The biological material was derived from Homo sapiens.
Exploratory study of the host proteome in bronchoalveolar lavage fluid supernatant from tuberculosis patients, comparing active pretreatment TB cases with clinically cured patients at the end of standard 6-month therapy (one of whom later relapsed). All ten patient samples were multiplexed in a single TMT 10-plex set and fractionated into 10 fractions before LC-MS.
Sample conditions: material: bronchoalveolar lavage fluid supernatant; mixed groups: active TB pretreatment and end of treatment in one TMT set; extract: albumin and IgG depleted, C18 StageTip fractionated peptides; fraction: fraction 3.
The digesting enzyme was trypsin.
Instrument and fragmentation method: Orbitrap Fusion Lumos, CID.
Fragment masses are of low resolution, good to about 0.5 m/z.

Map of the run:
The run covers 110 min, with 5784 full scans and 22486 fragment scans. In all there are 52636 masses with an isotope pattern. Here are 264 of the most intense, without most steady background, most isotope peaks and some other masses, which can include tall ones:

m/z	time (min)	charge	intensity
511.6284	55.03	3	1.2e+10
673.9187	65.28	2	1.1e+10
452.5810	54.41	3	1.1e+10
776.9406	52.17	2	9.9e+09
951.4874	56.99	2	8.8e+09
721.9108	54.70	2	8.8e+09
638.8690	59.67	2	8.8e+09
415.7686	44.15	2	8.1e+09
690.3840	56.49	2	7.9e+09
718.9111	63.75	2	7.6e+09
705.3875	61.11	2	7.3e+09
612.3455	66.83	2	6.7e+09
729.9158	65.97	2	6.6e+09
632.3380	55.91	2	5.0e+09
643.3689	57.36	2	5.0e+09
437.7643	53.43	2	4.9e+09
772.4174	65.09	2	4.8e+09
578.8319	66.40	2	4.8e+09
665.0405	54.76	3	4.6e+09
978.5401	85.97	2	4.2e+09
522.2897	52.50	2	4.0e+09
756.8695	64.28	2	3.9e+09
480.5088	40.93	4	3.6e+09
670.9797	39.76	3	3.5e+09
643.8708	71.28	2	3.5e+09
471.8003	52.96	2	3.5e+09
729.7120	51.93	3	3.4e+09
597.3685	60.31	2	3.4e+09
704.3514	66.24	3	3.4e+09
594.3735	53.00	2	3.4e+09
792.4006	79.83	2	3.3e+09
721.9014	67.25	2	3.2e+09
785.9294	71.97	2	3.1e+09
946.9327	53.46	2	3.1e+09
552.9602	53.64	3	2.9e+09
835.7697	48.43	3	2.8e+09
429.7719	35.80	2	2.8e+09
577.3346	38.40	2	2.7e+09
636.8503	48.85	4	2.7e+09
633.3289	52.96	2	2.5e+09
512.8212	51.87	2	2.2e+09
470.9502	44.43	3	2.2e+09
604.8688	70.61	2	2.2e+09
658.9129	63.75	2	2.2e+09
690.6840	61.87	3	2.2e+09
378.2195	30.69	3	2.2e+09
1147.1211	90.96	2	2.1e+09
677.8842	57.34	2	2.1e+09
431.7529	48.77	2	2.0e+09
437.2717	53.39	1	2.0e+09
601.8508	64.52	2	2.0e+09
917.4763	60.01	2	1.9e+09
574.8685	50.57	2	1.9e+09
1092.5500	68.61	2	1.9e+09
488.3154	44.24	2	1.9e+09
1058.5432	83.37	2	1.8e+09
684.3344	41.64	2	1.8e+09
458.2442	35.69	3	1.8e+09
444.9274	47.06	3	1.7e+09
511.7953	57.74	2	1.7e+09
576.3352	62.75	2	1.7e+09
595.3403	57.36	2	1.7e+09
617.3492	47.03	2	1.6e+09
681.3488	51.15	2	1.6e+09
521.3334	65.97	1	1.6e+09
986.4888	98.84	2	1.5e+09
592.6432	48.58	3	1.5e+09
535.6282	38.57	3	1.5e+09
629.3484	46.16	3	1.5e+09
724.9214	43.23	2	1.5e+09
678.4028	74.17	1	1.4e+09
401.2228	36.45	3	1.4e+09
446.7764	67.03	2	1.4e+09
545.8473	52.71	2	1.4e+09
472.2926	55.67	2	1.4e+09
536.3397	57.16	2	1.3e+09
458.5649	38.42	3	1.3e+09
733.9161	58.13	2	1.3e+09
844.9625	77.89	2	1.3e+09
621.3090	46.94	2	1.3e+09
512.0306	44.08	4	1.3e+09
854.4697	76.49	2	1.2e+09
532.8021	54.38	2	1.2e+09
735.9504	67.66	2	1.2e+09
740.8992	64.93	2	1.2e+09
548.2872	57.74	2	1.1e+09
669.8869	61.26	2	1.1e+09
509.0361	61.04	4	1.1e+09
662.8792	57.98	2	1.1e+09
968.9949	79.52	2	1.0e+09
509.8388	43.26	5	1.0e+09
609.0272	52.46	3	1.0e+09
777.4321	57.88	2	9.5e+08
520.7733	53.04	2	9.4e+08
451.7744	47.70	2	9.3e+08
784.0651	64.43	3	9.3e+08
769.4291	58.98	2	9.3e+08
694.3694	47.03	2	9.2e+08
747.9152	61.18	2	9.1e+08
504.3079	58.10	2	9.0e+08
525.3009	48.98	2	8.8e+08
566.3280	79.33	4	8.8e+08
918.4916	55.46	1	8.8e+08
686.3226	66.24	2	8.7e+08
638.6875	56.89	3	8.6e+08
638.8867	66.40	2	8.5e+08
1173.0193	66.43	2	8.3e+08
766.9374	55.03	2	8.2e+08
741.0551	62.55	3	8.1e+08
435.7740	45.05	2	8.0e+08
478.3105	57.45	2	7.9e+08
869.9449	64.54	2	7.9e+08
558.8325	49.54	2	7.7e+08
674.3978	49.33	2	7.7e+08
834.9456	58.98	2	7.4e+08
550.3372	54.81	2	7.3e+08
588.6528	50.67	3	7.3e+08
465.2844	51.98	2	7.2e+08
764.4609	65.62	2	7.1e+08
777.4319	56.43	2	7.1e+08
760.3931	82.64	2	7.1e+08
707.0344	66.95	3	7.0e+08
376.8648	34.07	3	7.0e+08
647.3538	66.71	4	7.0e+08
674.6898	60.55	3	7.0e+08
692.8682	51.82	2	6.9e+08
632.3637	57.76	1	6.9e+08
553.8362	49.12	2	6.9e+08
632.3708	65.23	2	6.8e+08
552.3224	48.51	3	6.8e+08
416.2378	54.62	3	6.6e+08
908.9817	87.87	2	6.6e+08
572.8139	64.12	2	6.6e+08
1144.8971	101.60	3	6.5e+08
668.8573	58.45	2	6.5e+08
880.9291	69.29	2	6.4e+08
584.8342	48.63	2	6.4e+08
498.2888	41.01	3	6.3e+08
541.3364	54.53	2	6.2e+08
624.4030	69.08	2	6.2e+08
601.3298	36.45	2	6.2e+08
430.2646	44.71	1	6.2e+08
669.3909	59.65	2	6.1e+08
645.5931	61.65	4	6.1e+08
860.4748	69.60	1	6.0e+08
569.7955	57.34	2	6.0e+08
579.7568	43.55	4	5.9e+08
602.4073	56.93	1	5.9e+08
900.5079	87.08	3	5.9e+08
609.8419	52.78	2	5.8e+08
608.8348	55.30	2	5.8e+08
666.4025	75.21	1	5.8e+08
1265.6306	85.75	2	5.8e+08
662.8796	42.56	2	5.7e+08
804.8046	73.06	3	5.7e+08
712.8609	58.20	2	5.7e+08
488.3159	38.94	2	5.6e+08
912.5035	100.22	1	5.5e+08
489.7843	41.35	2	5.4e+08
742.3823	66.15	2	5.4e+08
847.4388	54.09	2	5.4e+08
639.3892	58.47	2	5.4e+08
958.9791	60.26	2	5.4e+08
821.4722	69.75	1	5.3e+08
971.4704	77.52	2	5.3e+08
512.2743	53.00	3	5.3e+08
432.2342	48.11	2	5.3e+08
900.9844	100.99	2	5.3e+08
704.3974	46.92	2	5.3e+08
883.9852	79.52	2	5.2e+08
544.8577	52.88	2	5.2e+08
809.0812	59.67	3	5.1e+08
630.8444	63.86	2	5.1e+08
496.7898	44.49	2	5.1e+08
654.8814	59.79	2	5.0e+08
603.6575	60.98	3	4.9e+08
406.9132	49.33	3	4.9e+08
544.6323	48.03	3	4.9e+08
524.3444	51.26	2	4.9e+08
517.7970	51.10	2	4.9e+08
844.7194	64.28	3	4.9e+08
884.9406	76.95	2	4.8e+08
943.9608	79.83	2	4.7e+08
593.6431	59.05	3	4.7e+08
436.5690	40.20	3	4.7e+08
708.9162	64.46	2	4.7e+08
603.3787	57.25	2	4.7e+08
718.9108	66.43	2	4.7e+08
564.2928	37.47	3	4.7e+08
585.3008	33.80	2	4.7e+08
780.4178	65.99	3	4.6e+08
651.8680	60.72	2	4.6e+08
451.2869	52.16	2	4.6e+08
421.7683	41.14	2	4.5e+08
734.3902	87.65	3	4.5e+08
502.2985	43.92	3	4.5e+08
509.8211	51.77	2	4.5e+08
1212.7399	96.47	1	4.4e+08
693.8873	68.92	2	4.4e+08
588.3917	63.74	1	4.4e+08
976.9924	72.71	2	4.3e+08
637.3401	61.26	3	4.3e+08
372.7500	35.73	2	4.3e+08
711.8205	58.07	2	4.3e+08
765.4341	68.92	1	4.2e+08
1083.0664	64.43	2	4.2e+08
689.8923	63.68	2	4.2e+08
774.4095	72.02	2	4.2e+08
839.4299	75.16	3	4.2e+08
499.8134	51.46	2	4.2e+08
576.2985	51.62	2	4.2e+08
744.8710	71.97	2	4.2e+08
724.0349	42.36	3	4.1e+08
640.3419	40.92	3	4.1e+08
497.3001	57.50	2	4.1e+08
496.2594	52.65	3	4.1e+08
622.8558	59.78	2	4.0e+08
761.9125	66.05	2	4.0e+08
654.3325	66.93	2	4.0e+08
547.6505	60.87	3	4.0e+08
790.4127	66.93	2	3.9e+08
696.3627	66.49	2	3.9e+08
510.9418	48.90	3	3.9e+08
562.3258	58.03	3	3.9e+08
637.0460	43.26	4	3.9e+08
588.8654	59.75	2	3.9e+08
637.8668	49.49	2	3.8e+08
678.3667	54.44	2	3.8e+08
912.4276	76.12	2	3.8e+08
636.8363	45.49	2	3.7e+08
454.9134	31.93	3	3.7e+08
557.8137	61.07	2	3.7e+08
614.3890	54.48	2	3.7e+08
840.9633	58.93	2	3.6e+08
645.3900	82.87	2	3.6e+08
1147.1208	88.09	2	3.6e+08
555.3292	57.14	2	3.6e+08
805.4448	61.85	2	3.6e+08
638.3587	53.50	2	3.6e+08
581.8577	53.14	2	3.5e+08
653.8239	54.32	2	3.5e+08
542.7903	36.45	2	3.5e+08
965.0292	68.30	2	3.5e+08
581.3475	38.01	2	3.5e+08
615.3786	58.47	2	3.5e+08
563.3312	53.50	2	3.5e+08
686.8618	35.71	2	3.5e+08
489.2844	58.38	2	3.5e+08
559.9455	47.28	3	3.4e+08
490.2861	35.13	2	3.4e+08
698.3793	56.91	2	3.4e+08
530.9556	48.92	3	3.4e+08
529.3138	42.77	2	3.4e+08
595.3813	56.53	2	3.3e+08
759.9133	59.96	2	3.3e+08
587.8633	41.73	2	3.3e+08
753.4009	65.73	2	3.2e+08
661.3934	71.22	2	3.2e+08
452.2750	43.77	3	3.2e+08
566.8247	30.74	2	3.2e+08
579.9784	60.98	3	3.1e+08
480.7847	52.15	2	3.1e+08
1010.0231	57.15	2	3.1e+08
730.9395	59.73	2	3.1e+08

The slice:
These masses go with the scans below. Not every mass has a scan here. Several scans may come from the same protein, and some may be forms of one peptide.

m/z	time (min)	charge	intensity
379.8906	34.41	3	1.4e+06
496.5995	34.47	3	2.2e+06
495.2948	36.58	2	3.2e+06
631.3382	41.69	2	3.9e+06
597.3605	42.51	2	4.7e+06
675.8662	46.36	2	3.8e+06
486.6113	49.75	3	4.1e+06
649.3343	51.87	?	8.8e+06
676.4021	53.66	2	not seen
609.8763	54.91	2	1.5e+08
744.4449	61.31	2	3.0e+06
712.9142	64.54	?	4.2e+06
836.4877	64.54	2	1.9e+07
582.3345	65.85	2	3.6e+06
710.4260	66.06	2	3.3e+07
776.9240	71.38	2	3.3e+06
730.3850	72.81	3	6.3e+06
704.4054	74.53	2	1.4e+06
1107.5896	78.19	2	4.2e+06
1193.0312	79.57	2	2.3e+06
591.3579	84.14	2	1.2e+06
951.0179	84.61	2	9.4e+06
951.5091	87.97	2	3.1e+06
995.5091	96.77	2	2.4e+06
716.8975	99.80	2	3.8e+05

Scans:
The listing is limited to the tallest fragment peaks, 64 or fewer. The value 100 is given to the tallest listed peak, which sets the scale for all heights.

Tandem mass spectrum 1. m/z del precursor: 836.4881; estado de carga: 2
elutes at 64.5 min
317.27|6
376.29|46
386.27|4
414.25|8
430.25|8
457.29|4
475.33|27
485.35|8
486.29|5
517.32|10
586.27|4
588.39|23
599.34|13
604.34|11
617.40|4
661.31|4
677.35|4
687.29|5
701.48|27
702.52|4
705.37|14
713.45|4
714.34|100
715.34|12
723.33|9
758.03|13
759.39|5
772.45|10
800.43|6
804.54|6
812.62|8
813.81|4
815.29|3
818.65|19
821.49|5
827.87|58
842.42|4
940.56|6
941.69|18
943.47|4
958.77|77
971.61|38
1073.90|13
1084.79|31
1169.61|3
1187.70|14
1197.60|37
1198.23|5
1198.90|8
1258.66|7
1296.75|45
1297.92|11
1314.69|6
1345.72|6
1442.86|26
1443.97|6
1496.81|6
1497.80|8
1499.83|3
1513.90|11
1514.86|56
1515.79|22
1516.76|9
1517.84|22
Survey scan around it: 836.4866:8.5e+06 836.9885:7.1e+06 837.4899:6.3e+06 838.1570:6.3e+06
Best candidate: (+229.16)-PSANDQELLVK(+229.16)
ID confidence: very strong
Matched peaks: y1 +K(+229.16) (376.29) | y2 +V (475.33) | y3 +L (588.39) | y4 +L (701.48) | y6 +QE (958.77) | y8 +ND (1187.70) | y9 +A (1258.66) | y10 +S (1345.72) | b2 +(+229.16)-PS (414.25) | b3 +A (485.35) | b4 +N (599.34) | b5 +D (714.34) | b6 +Q (842.42) | b7 +E (971.61) | b9 +LL (1197.60) | b10 +V (1296.75) | y5-H2O (812.62) | y6-H2O (940.56) | y6-NH3 (941.69) | a2 (386.27) | a7 (943.47) | precursor-H2O(2+) (827.87) | y4 M+1 (702.52) | b5 M+1 (715.34) | y5-H2O M+1 (813.81) | b10 M+1 (1297.92)

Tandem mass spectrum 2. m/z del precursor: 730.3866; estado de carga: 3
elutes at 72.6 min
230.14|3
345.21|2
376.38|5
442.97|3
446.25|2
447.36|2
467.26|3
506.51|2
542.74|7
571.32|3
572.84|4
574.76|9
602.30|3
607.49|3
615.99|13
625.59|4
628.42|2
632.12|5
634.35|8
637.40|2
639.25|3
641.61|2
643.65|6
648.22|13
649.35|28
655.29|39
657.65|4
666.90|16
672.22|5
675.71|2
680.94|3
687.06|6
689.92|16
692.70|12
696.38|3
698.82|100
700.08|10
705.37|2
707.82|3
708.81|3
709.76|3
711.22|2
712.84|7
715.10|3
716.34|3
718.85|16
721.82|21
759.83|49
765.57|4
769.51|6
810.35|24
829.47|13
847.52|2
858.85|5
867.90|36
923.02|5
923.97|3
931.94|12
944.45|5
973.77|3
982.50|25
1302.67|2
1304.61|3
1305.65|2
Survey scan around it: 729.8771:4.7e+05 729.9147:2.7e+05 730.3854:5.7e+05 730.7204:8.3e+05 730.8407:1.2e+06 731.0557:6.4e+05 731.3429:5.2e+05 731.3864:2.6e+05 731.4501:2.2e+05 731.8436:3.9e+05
Best candidate: ILTQDTPEFFIDQGHAK(+229.16)
ID confidence: very strong
Matched peaks: y2 +AK(+229.16) (447.36) | y11(2+) (759.83) | y12(2+) +T (810.35) | y13(2+) +D (867.90) | y14(2+) +Q (931.94) | y16(3+) +LT (692.70) | b5 (571.32) | b6 +T (672.22) | y15-H2O(3+) or y15-NH3(3+) (649.35) | y15(3+) or b6-NH3 (655.29)

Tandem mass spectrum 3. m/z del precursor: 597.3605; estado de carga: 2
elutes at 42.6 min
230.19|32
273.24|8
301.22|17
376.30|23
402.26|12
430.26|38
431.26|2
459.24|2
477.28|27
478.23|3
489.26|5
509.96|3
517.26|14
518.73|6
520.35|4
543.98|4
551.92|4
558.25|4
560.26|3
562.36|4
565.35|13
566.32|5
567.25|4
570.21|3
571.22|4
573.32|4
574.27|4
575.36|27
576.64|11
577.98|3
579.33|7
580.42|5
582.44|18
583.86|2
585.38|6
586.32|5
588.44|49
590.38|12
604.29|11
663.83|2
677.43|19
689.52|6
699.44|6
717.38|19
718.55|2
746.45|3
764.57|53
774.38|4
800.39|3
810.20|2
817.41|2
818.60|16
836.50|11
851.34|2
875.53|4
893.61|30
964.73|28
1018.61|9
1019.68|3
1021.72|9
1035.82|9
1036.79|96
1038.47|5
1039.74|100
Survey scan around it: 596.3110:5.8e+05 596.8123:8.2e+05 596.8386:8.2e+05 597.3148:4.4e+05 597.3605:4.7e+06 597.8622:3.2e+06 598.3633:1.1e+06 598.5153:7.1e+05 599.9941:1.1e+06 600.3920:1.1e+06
Best candidate: (+229.16)-AESSLTK(+229.16)
ID confidence: very strong
Matched peaks: y1 +K(+229.16) (376.30) | y2 +T (477.28) | y3 +L (590.38) | y4 +S (677.43) | y5 +S (764.57) | y6 +E (893.61) | b1 +(+229.16)-A (301.22) | b2 +E (430.26) | b3 +S (517.26) | b4 +S (604.29) | b5 +L (717.38) | y2-H2O (459.24) | y3-NH3 (573.32) | y5-H2O (746.45) | y6-H2O (875.53) | b5-H2O (699.44) | b6-H2O (800.39) | a1 (273.24) | a2 (402.26) | a3 (489.26) | precursor-H2O(2+) (588.44) | b2 M+1 (431.26) | y2 M+1 (478.23) | b5 M+1 (718.55)

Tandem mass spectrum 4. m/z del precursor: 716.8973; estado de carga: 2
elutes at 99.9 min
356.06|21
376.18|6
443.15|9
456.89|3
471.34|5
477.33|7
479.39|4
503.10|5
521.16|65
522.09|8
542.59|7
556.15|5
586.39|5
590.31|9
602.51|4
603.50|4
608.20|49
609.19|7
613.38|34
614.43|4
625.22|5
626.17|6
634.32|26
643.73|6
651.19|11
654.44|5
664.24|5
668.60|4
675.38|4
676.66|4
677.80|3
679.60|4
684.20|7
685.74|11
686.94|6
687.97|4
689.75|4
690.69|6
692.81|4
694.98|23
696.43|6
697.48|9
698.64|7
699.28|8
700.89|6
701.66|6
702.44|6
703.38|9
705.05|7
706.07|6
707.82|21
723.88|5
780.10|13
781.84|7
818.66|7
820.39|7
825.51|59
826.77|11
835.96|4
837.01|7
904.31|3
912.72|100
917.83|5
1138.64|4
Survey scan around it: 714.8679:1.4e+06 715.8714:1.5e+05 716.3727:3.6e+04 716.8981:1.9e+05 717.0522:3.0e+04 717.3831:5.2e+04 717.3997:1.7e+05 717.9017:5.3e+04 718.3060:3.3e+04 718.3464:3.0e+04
Best candidate: (+229.16)-AAVAAVLSPEEF
ID confidence: very strong
Matched peaks: y4 (521.16) | y5 +S (608.20) | y7 +VL (820.39) | b3 +(+229.16)-AAV (471.34) | b5 +AA (613.38) | b7 +VL (825.51) | b8 +S (912.72) | b10 +PE (1138.64) | y5-H2O (590.31) | y6-H2O (703.38) | precursor-H2O(2+) (707.82) | y4 M+1 (522.09) | y5 M+1 (609.19) | b5 M+1 (614.43)

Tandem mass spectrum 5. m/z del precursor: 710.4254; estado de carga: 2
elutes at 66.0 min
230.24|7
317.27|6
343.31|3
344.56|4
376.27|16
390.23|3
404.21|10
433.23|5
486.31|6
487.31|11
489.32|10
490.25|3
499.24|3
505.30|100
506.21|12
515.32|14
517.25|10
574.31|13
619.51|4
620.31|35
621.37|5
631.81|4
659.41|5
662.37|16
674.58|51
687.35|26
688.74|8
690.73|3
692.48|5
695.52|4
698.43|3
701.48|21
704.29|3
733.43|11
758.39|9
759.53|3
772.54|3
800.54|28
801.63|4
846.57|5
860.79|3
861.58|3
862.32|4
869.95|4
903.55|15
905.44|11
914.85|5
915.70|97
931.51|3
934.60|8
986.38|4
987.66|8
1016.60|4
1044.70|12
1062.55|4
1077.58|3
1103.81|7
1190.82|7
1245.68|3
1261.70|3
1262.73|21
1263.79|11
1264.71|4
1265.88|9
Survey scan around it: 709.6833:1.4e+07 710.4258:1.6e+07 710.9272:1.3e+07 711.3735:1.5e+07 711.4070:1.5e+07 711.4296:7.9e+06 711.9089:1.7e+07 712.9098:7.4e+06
Best candidate: (+229.16)-SSIGLIN(+0.98)EK(+229.16)
ID confidence: very strong
Matched peaks: y2 +EK(+229.16) (505.30) | y3 +N(+0.98) (620.31) | y4 +I (733.43) | y5 +L (846.57) | y6 +G (903.55) | b1 +(+229.16)-S (317.27) | b2 +S (404.21) | b3 +I (517.25) | b4 +G (574.31) | b5 +L (687.35) | b6 +I (800.54) | b7 +N(+0.98) (915.70) | b8 +E (1044.70) | y2-H2O (487.31) | b3-H2O (499.24) | a3 (489.32) | a5 (659.41) | a6 (772.54) | y1 or a2 (376.27) | precursor-H2O(2+) (701.48) | y2 M+1 (506.21) | y3 M+1 (621.37) | b6 M+1 (801.63)

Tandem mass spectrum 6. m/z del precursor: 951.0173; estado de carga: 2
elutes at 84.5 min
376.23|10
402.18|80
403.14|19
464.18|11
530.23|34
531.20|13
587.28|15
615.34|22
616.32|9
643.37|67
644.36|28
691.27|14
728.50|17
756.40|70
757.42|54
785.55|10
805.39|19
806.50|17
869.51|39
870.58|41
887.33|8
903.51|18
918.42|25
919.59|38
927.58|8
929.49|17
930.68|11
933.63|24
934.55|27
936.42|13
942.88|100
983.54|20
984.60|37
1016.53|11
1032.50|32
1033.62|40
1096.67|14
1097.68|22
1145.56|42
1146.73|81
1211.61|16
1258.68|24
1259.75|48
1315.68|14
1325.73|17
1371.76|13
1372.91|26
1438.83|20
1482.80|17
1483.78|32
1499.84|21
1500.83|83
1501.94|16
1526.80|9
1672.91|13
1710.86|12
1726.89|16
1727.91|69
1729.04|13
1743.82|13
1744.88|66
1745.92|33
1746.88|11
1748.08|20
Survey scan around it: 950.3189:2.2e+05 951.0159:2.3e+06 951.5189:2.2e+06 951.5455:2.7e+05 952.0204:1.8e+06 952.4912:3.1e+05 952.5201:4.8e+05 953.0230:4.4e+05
Best candidate: (+229.16)-GDQLILNLNNISSDR
ID confidence: very strong
Matched peaks: y4 (464.18) | y6 +NI (691.27) | y7 +N (805.39) | y8 +L (918.42) | y9 +N (1032.50) | y10 +L (1145.56) | y11 +I (1258.68) | y12 +L (1371.76) | y13 +Q (1499.84) | b2 +(+229.16)-GD (402.18) | b3 +Q (530.23) | b4 +L (643.37) | b5 +I (756.40) | b6 +L (869.51) | b7 +N (983.54) | b8 +L (1096.67) | b14 (1726.89) | y13-NH3 (1482.80) | a4 (615.34) | a5 (728.50) | precursor-NH3(2+) (942.88) | b2 M+1 (403.14) | b3 M+1 (531.20) | b4 M+1 (644.36)

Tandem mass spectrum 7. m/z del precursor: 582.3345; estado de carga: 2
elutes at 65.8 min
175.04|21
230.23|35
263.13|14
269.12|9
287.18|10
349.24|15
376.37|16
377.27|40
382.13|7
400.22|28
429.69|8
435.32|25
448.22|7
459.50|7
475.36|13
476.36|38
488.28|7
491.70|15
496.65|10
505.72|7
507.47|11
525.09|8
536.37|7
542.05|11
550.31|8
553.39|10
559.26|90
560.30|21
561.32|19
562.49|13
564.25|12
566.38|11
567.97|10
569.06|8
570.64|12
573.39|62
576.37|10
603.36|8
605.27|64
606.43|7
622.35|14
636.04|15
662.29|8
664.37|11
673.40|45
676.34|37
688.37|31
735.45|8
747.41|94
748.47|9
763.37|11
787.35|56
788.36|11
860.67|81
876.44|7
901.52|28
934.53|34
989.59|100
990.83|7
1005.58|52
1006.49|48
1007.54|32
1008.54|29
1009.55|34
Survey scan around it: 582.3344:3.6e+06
Best candidate: (+229.16)-FVEAALER
ID confidence: very strong
Matched peaks: y1 +R (175.04) | y4 +ALE (488.28) | y5 +A (559.26) | y6 +E (688.37) | y7 +V (787.35) | b1 +(+229.16)-F (377.27) | b2 +V (476.36) | b3 +E (605.27) | b4 +A (676.34) | b5 +A (747.41) | b6 +L (860.67) | b7 +E (989.59) | y2-NH3 (287.18) | y3-NH3 (400.22) | a1 (349.24) | a2 (448.22) | precursor-H2O(2+) (573.39) | y5 M+1 (560.30) | b3 M+1 (606.43) | b5 M+1 (748.47) | y7 M+1 (788.36)

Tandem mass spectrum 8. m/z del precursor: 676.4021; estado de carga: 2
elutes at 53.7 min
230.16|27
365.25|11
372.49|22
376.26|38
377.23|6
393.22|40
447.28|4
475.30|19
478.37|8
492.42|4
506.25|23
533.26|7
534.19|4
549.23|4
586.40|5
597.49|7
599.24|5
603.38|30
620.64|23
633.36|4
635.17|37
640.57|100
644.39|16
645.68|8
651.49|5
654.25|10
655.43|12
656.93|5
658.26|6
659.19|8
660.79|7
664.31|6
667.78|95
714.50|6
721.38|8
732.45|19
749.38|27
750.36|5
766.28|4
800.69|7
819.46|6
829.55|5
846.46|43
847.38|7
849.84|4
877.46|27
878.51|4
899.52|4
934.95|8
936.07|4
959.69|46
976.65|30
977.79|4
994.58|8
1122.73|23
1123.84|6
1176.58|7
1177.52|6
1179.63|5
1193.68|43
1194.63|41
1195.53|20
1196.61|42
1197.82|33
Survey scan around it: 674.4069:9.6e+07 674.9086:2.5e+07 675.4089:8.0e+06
Best candidate: (+229.16)-YLNEQVK(+229.16)
ID confidence: very strong
Matched peaks: y1 +K(+229.16) (376.26) | y2 +V (475.30) | y3 +Q (603.38) | y4 +E (732.45) | y5 +N (846.46) | y6 +L (959.69) | b1 +(+229.16)-Y (393.22) | b2 +L (506.25) | b4 +NE (749.38) | b5 +Q (877.46) | b6 +V (976.65) | y3-NH3 (586.40) | y4-H2O (714.50) | a1 (365.25) | a2 (478.37) | a4 (721.38) | precursor-H2O(2+) (667.78) | y1 M+1 (377.23) | b4 M+1 (750.36) | y5 M+1 (847.38) | b5 M+1 (878.51) | b6 M+1 (977.79)

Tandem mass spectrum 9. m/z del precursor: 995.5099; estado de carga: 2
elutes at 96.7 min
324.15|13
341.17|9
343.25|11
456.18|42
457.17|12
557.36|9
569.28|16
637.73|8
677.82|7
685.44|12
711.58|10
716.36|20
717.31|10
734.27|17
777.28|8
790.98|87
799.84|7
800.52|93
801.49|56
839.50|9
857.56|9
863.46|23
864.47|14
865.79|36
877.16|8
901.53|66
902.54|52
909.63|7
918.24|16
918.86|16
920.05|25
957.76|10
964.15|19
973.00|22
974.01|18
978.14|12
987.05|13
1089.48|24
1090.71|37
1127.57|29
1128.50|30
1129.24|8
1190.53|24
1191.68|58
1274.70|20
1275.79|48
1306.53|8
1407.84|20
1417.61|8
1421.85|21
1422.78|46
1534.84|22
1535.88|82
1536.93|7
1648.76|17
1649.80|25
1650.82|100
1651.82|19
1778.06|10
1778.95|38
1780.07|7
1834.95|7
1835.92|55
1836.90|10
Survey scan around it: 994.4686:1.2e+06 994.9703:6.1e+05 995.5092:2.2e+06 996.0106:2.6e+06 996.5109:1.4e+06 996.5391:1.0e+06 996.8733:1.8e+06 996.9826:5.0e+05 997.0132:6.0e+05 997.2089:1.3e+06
Best candidate: (+229.16)-ILTQDTPEFFIDQGH
ID confidence: very strong
Matched peaks: y3 +QGH (341.17) | y4 +D (456.18) | y5 +I (569.28) | y6 +F (716.36) | y7 +F (863.46) | y9 +PE (1089.48) | y10 +T (1190.53) | b1 +(+229.16)-I (343.25) | b3 +LT (557.36) | b4 +Q (685.44) | b5 +D (800.52) | b6 +T (901.53) | b8 +PE (1127.57) | b9 +F (1274.70) | b10 +F (1421.85) | b11 +I (1534.84) | b12 +D (1649.80) | b13 +Q (1778.06) | b14 +G (1834.95) | y3-NH3 (324.15) | y4 M+1 (457.17) | y6 M+1 (717.31) | b5 M+1 (801.49) | y7 M+1 (864.47)

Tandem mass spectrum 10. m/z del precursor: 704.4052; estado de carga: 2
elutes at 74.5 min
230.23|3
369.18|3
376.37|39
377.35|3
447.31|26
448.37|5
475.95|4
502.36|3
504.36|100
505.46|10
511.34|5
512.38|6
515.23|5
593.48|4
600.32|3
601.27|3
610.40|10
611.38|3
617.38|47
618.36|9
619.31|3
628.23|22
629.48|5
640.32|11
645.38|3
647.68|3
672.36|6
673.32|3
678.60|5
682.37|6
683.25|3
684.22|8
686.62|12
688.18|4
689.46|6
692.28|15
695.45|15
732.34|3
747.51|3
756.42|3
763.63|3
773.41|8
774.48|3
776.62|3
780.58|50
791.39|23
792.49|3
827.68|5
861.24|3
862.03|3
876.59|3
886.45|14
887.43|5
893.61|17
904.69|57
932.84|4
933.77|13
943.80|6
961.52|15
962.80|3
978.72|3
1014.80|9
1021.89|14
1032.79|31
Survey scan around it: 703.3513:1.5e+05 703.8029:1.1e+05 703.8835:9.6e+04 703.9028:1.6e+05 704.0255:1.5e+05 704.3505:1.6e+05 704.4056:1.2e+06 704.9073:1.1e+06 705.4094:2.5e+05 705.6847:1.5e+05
Best candidate: GDTIQLYLGAK(+229.16)
ID confidence: very strong
Matched peaks: y1 +K(+229.16) (376.37) | y2 +A (447.31) | y3 +G (504.36) | y4 +L (617.38) | y5 +Y (780.58) | y6 +L (893.61) | y7 +Q (1021.89) | b5 (515.23) | b6 +L (628.23) | b7 +Y (791.39) | b8 +L (904.69) | b9 +G (961.52) | b10 +A (1032.79) | b4-H2O (369.18) | b6-H2O (610.40) | b7-H2O (773.41) | b8-H2O (886.45) | precursor-H2O(2+) (695.45) | y1 M+1 (377.35) | y2 M+1 (448.37) | y3 M+1 (505.46) | y4 M+1 (618.36) | b7 M+1 (792.49)

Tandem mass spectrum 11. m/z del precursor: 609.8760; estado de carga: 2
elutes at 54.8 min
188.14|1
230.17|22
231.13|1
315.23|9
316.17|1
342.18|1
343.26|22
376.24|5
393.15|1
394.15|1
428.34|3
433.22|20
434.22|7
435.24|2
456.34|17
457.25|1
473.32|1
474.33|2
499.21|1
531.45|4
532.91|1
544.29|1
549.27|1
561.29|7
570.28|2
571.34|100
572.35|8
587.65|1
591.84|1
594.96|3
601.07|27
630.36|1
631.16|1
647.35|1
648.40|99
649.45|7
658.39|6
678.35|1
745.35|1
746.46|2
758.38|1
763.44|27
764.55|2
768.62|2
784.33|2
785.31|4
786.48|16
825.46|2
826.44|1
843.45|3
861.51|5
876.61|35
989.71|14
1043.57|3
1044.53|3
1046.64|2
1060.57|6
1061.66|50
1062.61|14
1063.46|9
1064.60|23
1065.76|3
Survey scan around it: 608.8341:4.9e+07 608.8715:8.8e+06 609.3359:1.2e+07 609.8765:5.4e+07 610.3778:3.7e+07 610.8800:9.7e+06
Best candidate: (+229.16)-LLDSQGK(+229.16)
ID confidence: very strong
Matched peaks: y1 +K(+229.16) (376.24) | y2 +G (433.22) | y3 +Q (561.29) | y4 +S (648.40) | y5 +D (763.44) | y6 +L (876.61) | b1 +(+229.16)-L (343.26) | b2 +L (456.34) | b3 +D (571.34) | b4 +S (658.39) | b5 +Q (786.48) | b6 +G (843.45) | b6-H2O (825.46) | a1 (315.23) | a2 (428.34) | precursor-H2O(2+) (601.07) | y2 M+1 (434.22) | b2 M+1 (457.25) | b3 M+1 (572.35) | y4 M+1 (649.45) | y5 M+1 (764.55)

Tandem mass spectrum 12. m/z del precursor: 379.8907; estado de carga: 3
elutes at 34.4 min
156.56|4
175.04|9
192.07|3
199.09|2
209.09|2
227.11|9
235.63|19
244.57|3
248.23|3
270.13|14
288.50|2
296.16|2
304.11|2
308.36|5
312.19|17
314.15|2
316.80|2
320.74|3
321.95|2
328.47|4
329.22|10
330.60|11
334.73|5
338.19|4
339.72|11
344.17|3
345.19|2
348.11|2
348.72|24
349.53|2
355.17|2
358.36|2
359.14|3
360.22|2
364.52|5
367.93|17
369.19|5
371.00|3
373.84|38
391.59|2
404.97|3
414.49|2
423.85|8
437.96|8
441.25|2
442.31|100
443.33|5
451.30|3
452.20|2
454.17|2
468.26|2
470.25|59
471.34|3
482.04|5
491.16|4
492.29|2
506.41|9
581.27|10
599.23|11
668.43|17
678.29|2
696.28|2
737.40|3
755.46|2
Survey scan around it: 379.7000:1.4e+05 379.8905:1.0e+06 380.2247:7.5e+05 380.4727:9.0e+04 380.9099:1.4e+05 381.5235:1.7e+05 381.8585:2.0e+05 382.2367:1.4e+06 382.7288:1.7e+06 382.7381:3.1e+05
Best candidate: (+229.16)-VLPESAHR
ID confidence: very strong
Matched peaks: y1 +R (175.04) | y2 +H (312.19) | y4 +SA (470.25) | y4(2+) (235.63) | y5 +E (599.23) | y6 +P (696.28) | y6(2+) (348.72) | b1 +(+229.16)-V (329.22) | b2 +L (442.31) | b4 +PE (668.43) | b4(2+) (334.73) | b5 +S (755.46) | y5-H2O (581.27) | y6-H2O(2+) (339.72) | b5-H2O (737.40) | precursor-H2O(3+) (373.84) | b2 M+1 (443.33) | y4 M+1 (471.34)

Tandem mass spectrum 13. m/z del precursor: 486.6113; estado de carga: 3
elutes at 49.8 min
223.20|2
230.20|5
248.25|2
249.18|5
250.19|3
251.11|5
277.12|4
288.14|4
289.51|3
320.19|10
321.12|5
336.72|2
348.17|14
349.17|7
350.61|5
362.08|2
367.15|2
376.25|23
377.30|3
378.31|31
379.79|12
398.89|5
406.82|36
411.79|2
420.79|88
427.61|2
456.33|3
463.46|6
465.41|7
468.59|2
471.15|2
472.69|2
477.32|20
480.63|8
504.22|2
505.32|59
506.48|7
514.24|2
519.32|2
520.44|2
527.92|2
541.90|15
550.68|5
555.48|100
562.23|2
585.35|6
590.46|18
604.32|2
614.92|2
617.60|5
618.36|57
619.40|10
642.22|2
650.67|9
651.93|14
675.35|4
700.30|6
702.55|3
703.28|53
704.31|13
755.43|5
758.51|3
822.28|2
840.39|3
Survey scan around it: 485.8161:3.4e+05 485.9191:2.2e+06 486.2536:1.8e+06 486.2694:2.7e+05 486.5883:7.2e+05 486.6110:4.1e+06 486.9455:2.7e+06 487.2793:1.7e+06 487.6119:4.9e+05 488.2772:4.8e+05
Best candidate: (+229.16)-EC(+57.02)ALHLEK(+229.16)
ID confidence: very strong
Matched peaks: y1 +K(+229.16) (376.25) | y2 +E (505.32) | y3 +L (618.36) | y4 +H (755.43) | y4(2+) (378.31) | b2 +(+229.16)-EC(+57.02) (519.32) | b4 +AL (703.28) | b5 +H (840.39) | b5(2+) (420.79) | b6(2+) +L (477.32) | b7(2+) +E (541.90) | a3 (562.23) | precursor-H2O(3+) (480.63) | y1 M+1 (377.30) | y2 M+1 (506.48) | y3 M+1 (619.40) | b4 M+1 (704.31)

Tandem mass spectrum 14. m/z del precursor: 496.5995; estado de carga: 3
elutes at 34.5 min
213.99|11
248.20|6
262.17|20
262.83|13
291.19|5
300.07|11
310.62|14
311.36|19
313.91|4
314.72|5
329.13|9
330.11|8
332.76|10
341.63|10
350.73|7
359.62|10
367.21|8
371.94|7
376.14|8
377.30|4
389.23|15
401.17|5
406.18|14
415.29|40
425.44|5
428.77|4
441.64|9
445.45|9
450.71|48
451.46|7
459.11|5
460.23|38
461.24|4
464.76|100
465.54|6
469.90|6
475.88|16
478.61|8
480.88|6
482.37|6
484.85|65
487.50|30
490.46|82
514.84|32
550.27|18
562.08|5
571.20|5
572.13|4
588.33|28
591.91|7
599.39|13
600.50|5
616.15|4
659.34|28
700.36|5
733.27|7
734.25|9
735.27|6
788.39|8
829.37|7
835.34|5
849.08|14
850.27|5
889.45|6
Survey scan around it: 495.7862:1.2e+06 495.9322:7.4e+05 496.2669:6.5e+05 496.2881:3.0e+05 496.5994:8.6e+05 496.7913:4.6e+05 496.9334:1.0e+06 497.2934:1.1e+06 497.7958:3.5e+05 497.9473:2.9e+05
Best candidate: (+229.16)-HMTTEAQATIR
ID confidence: very strong
Matched peaks: y3 +TIR (389.23) | y4 +A (460.23) | y5 +Q (588.33) | y6 +A (659.34) | y7 +E (788.39) | y8 +T (889.45) | y8(2+) (445.45) | b1 +(+229.16)-H (367.21) | b3 +MT (599.39) | b3(2+) (300.07) | b4 +T (700.36) | b5 +E (829.37) | b5(2+) (415.29) | b6(2+) +A (450.71) | b7(2+) +Q (514.84) | b8(2+) +A (550.27) | b5-H2O(2+) (406.18) | precursor-H2O(3+) (490.46) | y4 M+1 (461.24) | b3 M+1 (600.50)

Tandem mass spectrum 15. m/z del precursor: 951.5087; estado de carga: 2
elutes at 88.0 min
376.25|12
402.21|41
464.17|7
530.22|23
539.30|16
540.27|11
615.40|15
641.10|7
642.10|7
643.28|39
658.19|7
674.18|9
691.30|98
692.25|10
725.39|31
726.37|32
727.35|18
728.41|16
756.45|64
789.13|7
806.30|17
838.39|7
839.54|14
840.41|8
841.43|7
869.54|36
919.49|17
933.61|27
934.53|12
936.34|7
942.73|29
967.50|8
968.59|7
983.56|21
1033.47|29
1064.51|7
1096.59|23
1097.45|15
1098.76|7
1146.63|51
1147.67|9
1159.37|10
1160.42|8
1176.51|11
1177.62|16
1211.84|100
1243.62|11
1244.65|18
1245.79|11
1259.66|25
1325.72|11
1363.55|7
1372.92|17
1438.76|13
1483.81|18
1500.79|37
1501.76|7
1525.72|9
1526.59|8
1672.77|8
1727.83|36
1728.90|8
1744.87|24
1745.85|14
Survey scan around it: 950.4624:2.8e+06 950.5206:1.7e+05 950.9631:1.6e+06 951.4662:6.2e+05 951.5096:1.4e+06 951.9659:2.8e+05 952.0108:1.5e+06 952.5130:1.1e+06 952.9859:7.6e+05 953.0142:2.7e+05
Against scan 6, this peptide measures about 0.98 Da heavier. Shared peaks include scan 6's b3, b4, b5, b6, b7, b8, y4 and y6.
Best candidate: (+229.16)-GDQLILNLN(+0.98)NISSDR
ID confidence: very strong
Matched peaks: y4 (464.17) | y6 +NI (691.30) | y7 +N(+0.98) (806.30) | y8 +L (919.49) | y9 +N (1033.47) | y10 +L (1146.63) | y11 +I (1259.66) | y12 +L (1372.92) | y13 +Q (1500.79) | b2 +(+229.16)-GD (402.21) | b3 +Q (530.22) | b4 +L (643.28) | b5 +I (756.45) | b6 +L (869.54) | b7 +N (983.56) | b8 +L (1096.59) | b9 +N(+0.98) (1211.84) | b10 +N (1325.72) | b11 +I (1438.76) | b12 +S (1525.72) | b14 +SD (1727.83) | y6-NH3 (674.18) | y7-NH3 (789.13) | y13-NH3 (1483.81) | a4 (615.40) | precursor-H2O(2+) (942.73) | y6 M+1 (692.25) | b8 M+1 (1097.45) | y10 M+1 (1147.67) | y13 M+1 (1501.76) | b12 M+1 (1526.59) | b14 M+1 (1728.90)

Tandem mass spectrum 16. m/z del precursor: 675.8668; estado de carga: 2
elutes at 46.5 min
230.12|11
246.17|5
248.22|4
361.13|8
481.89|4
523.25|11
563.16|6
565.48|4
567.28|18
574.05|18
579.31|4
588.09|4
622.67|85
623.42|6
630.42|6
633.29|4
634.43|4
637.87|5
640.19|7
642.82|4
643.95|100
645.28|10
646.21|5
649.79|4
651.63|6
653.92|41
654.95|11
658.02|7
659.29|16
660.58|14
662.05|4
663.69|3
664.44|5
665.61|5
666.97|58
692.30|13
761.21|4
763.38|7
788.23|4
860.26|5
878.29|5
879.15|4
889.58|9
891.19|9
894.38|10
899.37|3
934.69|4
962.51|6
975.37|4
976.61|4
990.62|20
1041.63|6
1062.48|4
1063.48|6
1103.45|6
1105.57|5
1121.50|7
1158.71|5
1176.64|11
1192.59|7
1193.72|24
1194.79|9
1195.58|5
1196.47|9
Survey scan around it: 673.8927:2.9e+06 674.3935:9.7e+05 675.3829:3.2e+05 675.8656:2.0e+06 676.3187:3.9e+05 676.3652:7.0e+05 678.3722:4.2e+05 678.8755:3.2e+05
Relative to scan 14, this peptide measures about 137.06 Da lighter. Recurring here: that scan's y6, y7 and y8. Moved by the same mass: scan 14's b4 to 563.16 (b3 here), b5 to 692.30 (b4 here).
Best candidate: (+229.16)-MTTEAQATIR
ID confidence: very strong
Matched peaks: y6 (659.29) | y7 +E (788.23) | y8 +T (889.58) | y9 +T (990.62) | b1 +(+229.16)-M (361.13) | b3 +TT (563.16) | b4 +E (692.30) | b5 +A (763.38) | b6 +Q (891.19) | b7 +A (962.51) | b8 +T (1063.48) | b9 +I (1176.64) | a4 (664.44) | precursor-H2O(2+) (666.97)

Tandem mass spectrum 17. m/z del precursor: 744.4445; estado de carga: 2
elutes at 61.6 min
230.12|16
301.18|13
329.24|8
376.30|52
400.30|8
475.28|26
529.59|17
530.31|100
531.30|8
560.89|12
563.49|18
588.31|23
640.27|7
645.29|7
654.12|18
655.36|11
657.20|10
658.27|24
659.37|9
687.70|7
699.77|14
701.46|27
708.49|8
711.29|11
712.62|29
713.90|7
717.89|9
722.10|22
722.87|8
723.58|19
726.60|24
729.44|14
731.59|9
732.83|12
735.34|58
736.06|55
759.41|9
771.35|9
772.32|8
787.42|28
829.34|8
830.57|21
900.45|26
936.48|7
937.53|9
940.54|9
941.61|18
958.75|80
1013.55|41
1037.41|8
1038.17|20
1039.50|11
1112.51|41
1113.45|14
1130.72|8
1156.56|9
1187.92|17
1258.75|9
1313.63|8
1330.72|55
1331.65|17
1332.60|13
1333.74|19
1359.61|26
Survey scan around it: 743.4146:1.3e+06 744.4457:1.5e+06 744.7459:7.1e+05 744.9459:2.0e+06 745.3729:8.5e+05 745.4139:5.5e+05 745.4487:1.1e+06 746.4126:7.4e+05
Relative to scan 1, the neutral mass is about 184.09 Da lighter. Recurring here: that scan's y1, y2, y3, y4 and y6. Moved by the same mass: scan 1's b3 to 301.18 (b1 here), b5 to 530.31 (b3 here), b6 to 658.27 (b4 here), b7 to 787.42 (b5 here), b9 to 1013.55 (b7 here).
Best candidate: (+229.16)-ANDQELLVK(+229.16)
ID confidence: very strong
Matched peaks: y1 +K(+229.16) (376.30) | y2 +V (475.28) | y3 +L (588.31) | y4 +L (701.46) | y5 +E (830.57) | y6 +Q (958.75) | b1 +(+229.16)-A (301.18) | b3 +ND (530.31) | b4 +Q (658.27) | b5 +E (787.42) | b6 +L (900.45) | b7 +L (1013.55) | b8 +V (1112.51) | y6-NH3 (941.61) | b4-H2O (640.27) | a5 (759.41) | precursor-H2O(2+) (735.34) | b3 M+1 (531.30) | b4 M+1 (659.37) | b8 M+1 (1113.45)

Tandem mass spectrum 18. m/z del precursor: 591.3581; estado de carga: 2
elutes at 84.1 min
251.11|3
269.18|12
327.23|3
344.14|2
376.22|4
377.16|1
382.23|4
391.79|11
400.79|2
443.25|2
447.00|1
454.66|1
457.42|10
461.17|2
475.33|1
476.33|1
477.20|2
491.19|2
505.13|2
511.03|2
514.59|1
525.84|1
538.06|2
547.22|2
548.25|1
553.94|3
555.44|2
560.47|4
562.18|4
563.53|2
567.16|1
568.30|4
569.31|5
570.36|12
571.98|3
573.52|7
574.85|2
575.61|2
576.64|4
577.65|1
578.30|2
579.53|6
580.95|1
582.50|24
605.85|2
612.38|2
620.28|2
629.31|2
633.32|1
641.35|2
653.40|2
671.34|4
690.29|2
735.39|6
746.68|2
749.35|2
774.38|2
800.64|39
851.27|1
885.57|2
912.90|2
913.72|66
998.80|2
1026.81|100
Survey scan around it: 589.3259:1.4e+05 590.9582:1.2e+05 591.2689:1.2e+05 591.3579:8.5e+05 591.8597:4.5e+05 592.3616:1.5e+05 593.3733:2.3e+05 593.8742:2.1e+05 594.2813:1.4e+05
Best candidate: (+229.16)-NIITEIIH
ID confidence: very strong
Matched peaks: y2 +IH (269.18) | y3 +I (382.23) | b2 +(+229.16)-NI (457.42) | b3 +I (570.36) | b4 +T (671.34) | b5 +E (800.64) | b6 +I (913.72) | b7 +I (1026.81) | y2-H2O (251.11) | b4-H2O (653.40) | a6 (885.57) | precursor-H2O(2+) (582.50)

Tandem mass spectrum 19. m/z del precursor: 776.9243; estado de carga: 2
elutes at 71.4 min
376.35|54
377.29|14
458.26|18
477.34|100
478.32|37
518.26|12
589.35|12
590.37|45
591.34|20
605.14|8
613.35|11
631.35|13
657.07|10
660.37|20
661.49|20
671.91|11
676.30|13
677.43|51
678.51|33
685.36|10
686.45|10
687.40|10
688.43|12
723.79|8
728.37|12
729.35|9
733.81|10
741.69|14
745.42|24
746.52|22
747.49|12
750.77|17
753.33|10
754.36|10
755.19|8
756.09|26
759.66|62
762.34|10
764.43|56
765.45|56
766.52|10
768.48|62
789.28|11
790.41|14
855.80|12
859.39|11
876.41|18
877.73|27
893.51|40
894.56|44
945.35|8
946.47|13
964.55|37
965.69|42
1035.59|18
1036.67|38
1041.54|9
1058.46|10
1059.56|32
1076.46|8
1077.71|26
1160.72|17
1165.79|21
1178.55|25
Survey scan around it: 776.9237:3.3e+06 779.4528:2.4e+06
Relative to scan 3, this peptide measures about 359.13 Da heavier. Shared peaks include scan 3's y1, y2, y3, y4, y5 and y6. Shifted by that mass: scan 3's b1 to 660.37 (b7 here), b2 to 789.28 (b8 here), b3 to 876.41 (b9 here), b5 to 1076.46 (b11 here).
Best candidate: ALGFEAAESSLTK(+229.16)
ID confidence: very strong
Matched peaks: y1 +K(+229.16) (376.35) | y2 +T (477.34) | y3 +L (590.37) | y4 +S (677.43) | y5 +S (764.43) | y6 +E (893.51) | y7 +A (964.55) | y8 +A (1035.59) | b5 (518.26) | b6 +A (589.35) | b7 +A (660.37) | b8 +E (789.28) | b9 +S (876.41) | b11 +SL (1076.46) | b10-H2O (945.35) | b11-H2O (1058.46) | y1 M+1 (377.29) | y2 M+1 (478.32) | y3 M+1 (591.34)

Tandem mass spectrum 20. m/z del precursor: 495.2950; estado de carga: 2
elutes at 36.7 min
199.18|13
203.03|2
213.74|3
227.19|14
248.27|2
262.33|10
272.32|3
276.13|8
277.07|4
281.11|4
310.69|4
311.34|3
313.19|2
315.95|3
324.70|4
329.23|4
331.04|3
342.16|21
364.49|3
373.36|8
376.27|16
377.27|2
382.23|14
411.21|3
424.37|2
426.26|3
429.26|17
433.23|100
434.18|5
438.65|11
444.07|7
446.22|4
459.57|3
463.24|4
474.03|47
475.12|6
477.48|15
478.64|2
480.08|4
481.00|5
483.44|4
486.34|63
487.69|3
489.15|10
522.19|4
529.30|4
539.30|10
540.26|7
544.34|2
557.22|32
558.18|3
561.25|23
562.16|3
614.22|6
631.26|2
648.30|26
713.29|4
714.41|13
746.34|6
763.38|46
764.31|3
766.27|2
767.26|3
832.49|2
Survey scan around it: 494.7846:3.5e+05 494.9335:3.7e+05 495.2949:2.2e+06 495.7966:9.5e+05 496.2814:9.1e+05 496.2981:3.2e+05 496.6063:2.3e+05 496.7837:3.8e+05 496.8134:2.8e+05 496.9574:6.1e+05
Against scan 11, this peptide measures about 229.16 Da lighter. Shared peaks include that scan's y1, y2, y3, y4 and y5. Shifted by that mass: that scan's b2 to 227.19, b3 to 342.16, b4 to 429.26, b5 to 557.22, b6 to 614.22.
Best candidate: LLDSQGK(+229.16)
ID confidence: very strong
Matched peaks: y1 +K(+229.16) (376.27) | y2 +G (433.23) | y3 +Q (561.25) | y4 +S (648.30) | y4(2+) (324.70) | y5 +D (763.38) | y5(2+) (382.23) | y6(2+) +L (438.65) | b2 +LL (227.19) | b3 +D (342.16) | b4 +S (429.26) | b5 +Q (557.22) | b6 +G (614.22) | y3-NH3 (544.34) | y4-NH3 (631.26) | y5-NH3 (746.34) | y5-H2O(2+) (373.36) | b4-H2O (411.21) | b5-H2O (539.30) | a2 (199.18) | a5 (529.30) | precursor-H2O(2+) (486.34) | y1 M+1 (377.27) | y2 M+1 (434.18) | b5 M+1 (558.18) | y3 M+1 (562.16) | y5 M+1 (764.31)

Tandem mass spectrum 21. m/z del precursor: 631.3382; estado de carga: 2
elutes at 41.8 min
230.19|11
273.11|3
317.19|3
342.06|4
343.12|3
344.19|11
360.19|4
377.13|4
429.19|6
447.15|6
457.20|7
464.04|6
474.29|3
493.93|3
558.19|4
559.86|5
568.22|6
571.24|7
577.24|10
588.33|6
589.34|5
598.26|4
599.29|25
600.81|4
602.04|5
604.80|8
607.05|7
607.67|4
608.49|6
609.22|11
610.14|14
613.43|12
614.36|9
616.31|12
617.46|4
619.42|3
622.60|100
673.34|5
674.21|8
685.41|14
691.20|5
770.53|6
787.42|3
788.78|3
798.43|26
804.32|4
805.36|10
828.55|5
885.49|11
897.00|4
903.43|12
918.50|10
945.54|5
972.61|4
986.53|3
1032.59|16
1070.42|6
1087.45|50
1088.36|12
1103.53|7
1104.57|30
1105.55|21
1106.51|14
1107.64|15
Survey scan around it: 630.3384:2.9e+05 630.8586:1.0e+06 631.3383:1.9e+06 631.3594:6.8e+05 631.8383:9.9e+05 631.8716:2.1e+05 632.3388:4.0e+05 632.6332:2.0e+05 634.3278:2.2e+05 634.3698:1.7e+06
Compared with scan 6, this peptide measures about 639.36 Da lighter. Shared peaks include that scan's y7 and y8. Moved by the same mass: scan 6's b7 to 344.19 (b1 here), b8 to 457.20 (b2 here), b14 to 1087.45 (b8 here).
Best candidate: (+229.16)-NLNNISSDR
ID confidence: very strong
Matched peaks: y3 +SDR (377.13) | y5 +IS (577.24) | y7 +NN (805.36) | y8 +L (918.50) | b1 +(+229.16)-N (344.19) | b2 +L (457.20) | b3 +N (571.24) | b4 +N (685.41) | b5 +I (798.43) | b6 +S (885.49) | b7 +S (972.61) | b8 +D (1087.45) | y2-NH3 (273.11) | y3-NH3 (360.19) | y4-NH3 (447.15) | y6-H2O (673.34) | y6-NH3 (674.21) | y7-H2O (787.42) | b8-NH3 (1070.42) | a2 (429.19) | precursor-H2O(2+) (622.60) | b8 M+1 (1088.36)

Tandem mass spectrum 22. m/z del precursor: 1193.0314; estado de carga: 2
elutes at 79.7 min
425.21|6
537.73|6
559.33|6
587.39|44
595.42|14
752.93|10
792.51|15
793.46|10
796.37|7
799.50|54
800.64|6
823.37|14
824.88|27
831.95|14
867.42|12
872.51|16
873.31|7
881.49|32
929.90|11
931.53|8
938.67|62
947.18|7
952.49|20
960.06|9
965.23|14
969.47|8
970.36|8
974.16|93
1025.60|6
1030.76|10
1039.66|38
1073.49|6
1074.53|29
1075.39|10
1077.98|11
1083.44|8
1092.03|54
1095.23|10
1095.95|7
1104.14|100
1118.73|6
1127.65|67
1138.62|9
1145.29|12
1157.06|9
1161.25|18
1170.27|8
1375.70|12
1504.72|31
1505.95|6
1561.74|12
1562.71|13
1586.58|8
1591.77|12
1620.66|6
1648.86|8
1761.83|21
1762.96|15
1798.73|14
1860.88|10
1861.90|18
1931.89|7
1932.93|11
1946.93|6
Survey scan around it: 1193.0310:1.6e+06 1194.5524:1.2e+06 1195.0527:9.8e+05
Best candidate: (+229.16)-K(+229.16)PDC(+57.02)DDWESGLNAMEC(+57.02)
ID confidence: very strong
Matched peaks: y8 (881.49) | y13 (1586.58) | y15 +PD (1798.73) | b1 +(+229.16)-K(+229.16) (587.39) | b3 +PD (799.50) | b5 +C(+57.02)D (1074.53) | b7 +DW (1375.70) | b8 +E (1504.72) | b8(2+) (752.93) | b9 +S (1591.77) | b9(2+) (796.37) | b10 +G (1648.86) | b10(2+) (824.88) | b11 +L (1761.83) | b12(2+) +N (938.67) | b13 +A (1946.93) | b13(2+) (974.16) | b14(2+) +M (1039.66) | b15(2+) +E (1104.14) | a1 (559.33) | a4 (931.53) | b3 M+1 (800.64) | b5 M+1 (1075.39) | b11 M+1 (1762.96)

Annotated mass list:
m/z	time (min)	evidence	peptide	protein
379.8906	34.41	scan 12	(+229.16)-VLPESAHR	BPIFB1
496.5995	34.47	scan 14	(+229.16)-HMTTEAQATIR	BPIFB1
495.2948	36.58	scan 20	LLDSQGK(+229.16)	BPIFB1 (or a close relative)
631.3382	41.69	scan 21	(+229.16)-NLNNISSDR	BPIFB1
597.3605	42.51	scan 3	(+229.16)-AESSLTK(+229.16)	BPIFB1
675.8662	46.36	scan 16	(+229.16)-MTTEAQATIR	BPIFB1
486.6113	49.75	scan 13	(+229.16)-EC(+57.02)ALHLEK(+229.16)	FTH1
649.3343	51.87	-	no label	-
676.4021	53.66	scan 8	(+229.16)-YLNEQVK(+229.16)	FTH1 (or a close relative)
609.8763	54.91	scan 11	(+229.16)-LLDSQGK(+229.16)	BPIFB1 (or a close relative)
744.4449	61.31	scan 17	(+229.16)-ANDQELLVK(+229.16)	BPIFB1
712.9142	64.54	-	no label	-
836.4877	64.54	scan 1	(+229.16)-PSANDQELLVK(+229.16)	BPIFB1
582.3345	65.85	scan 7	(+229.16)-FVEAALER	IPO7
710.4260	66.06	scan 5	(+229.16)-SSIGLIN(+0.98)EK(+229.16)	BPIFB1
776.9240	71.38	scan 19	ALGFEAAESSLTK(+229.16)	BPIFB1
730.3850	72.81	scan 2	ILTQDTPEFFIDQGHAK(+229.16)	BPIFB1
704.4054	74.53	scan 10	GDTIQLYLGAK(+229.16)	BPIFB1
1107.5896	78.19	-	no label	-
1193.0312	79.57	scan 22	(+229.16)-K(+229.16)PDC(+57.02)DDWESGLNAMEC(+57.02)	FTH1
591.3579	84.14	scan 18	(+229.16)-NIITEIIH	BPIFB1
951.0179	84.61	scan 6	(+229.16)-GDQLILNLNNISSDR	BPIFB1
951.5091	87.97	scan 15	(+229.16)-GDQLILNLN(+0.98)NISSDR	BPIFB1
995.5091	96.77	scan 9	(+229.16)-ILTQDTPEFFIDQGH	BPIFB1
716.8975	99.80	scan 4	(+229.16)-AAVAAVLSPEEF	BPIFB1

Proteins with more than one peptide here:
- Scans 1, 2, 3, 4, 5, 6, 9, 10, 11, 12, 14, 15, 16, 17, 18, 19, 20 and 21: 16 peptides of BPI fold-containing family B member 1 (BPIFB1, Q8TDL5). These scans cover residues 101-111, 132-142, 241-258, 291-302, 309-316, 319-327, 340-356, 392-406, 424-431 and 453-465 of its 484 residues. 1 of the peptides could also come from a close relative.
- Scans 8, 13 and 22: 3 peptides of Ferritin heavy chain (FTH1, P02794). These scans cover residues 88-109 and 138-144 of its 183 residues. 1 of the peptides could also come from a close relative.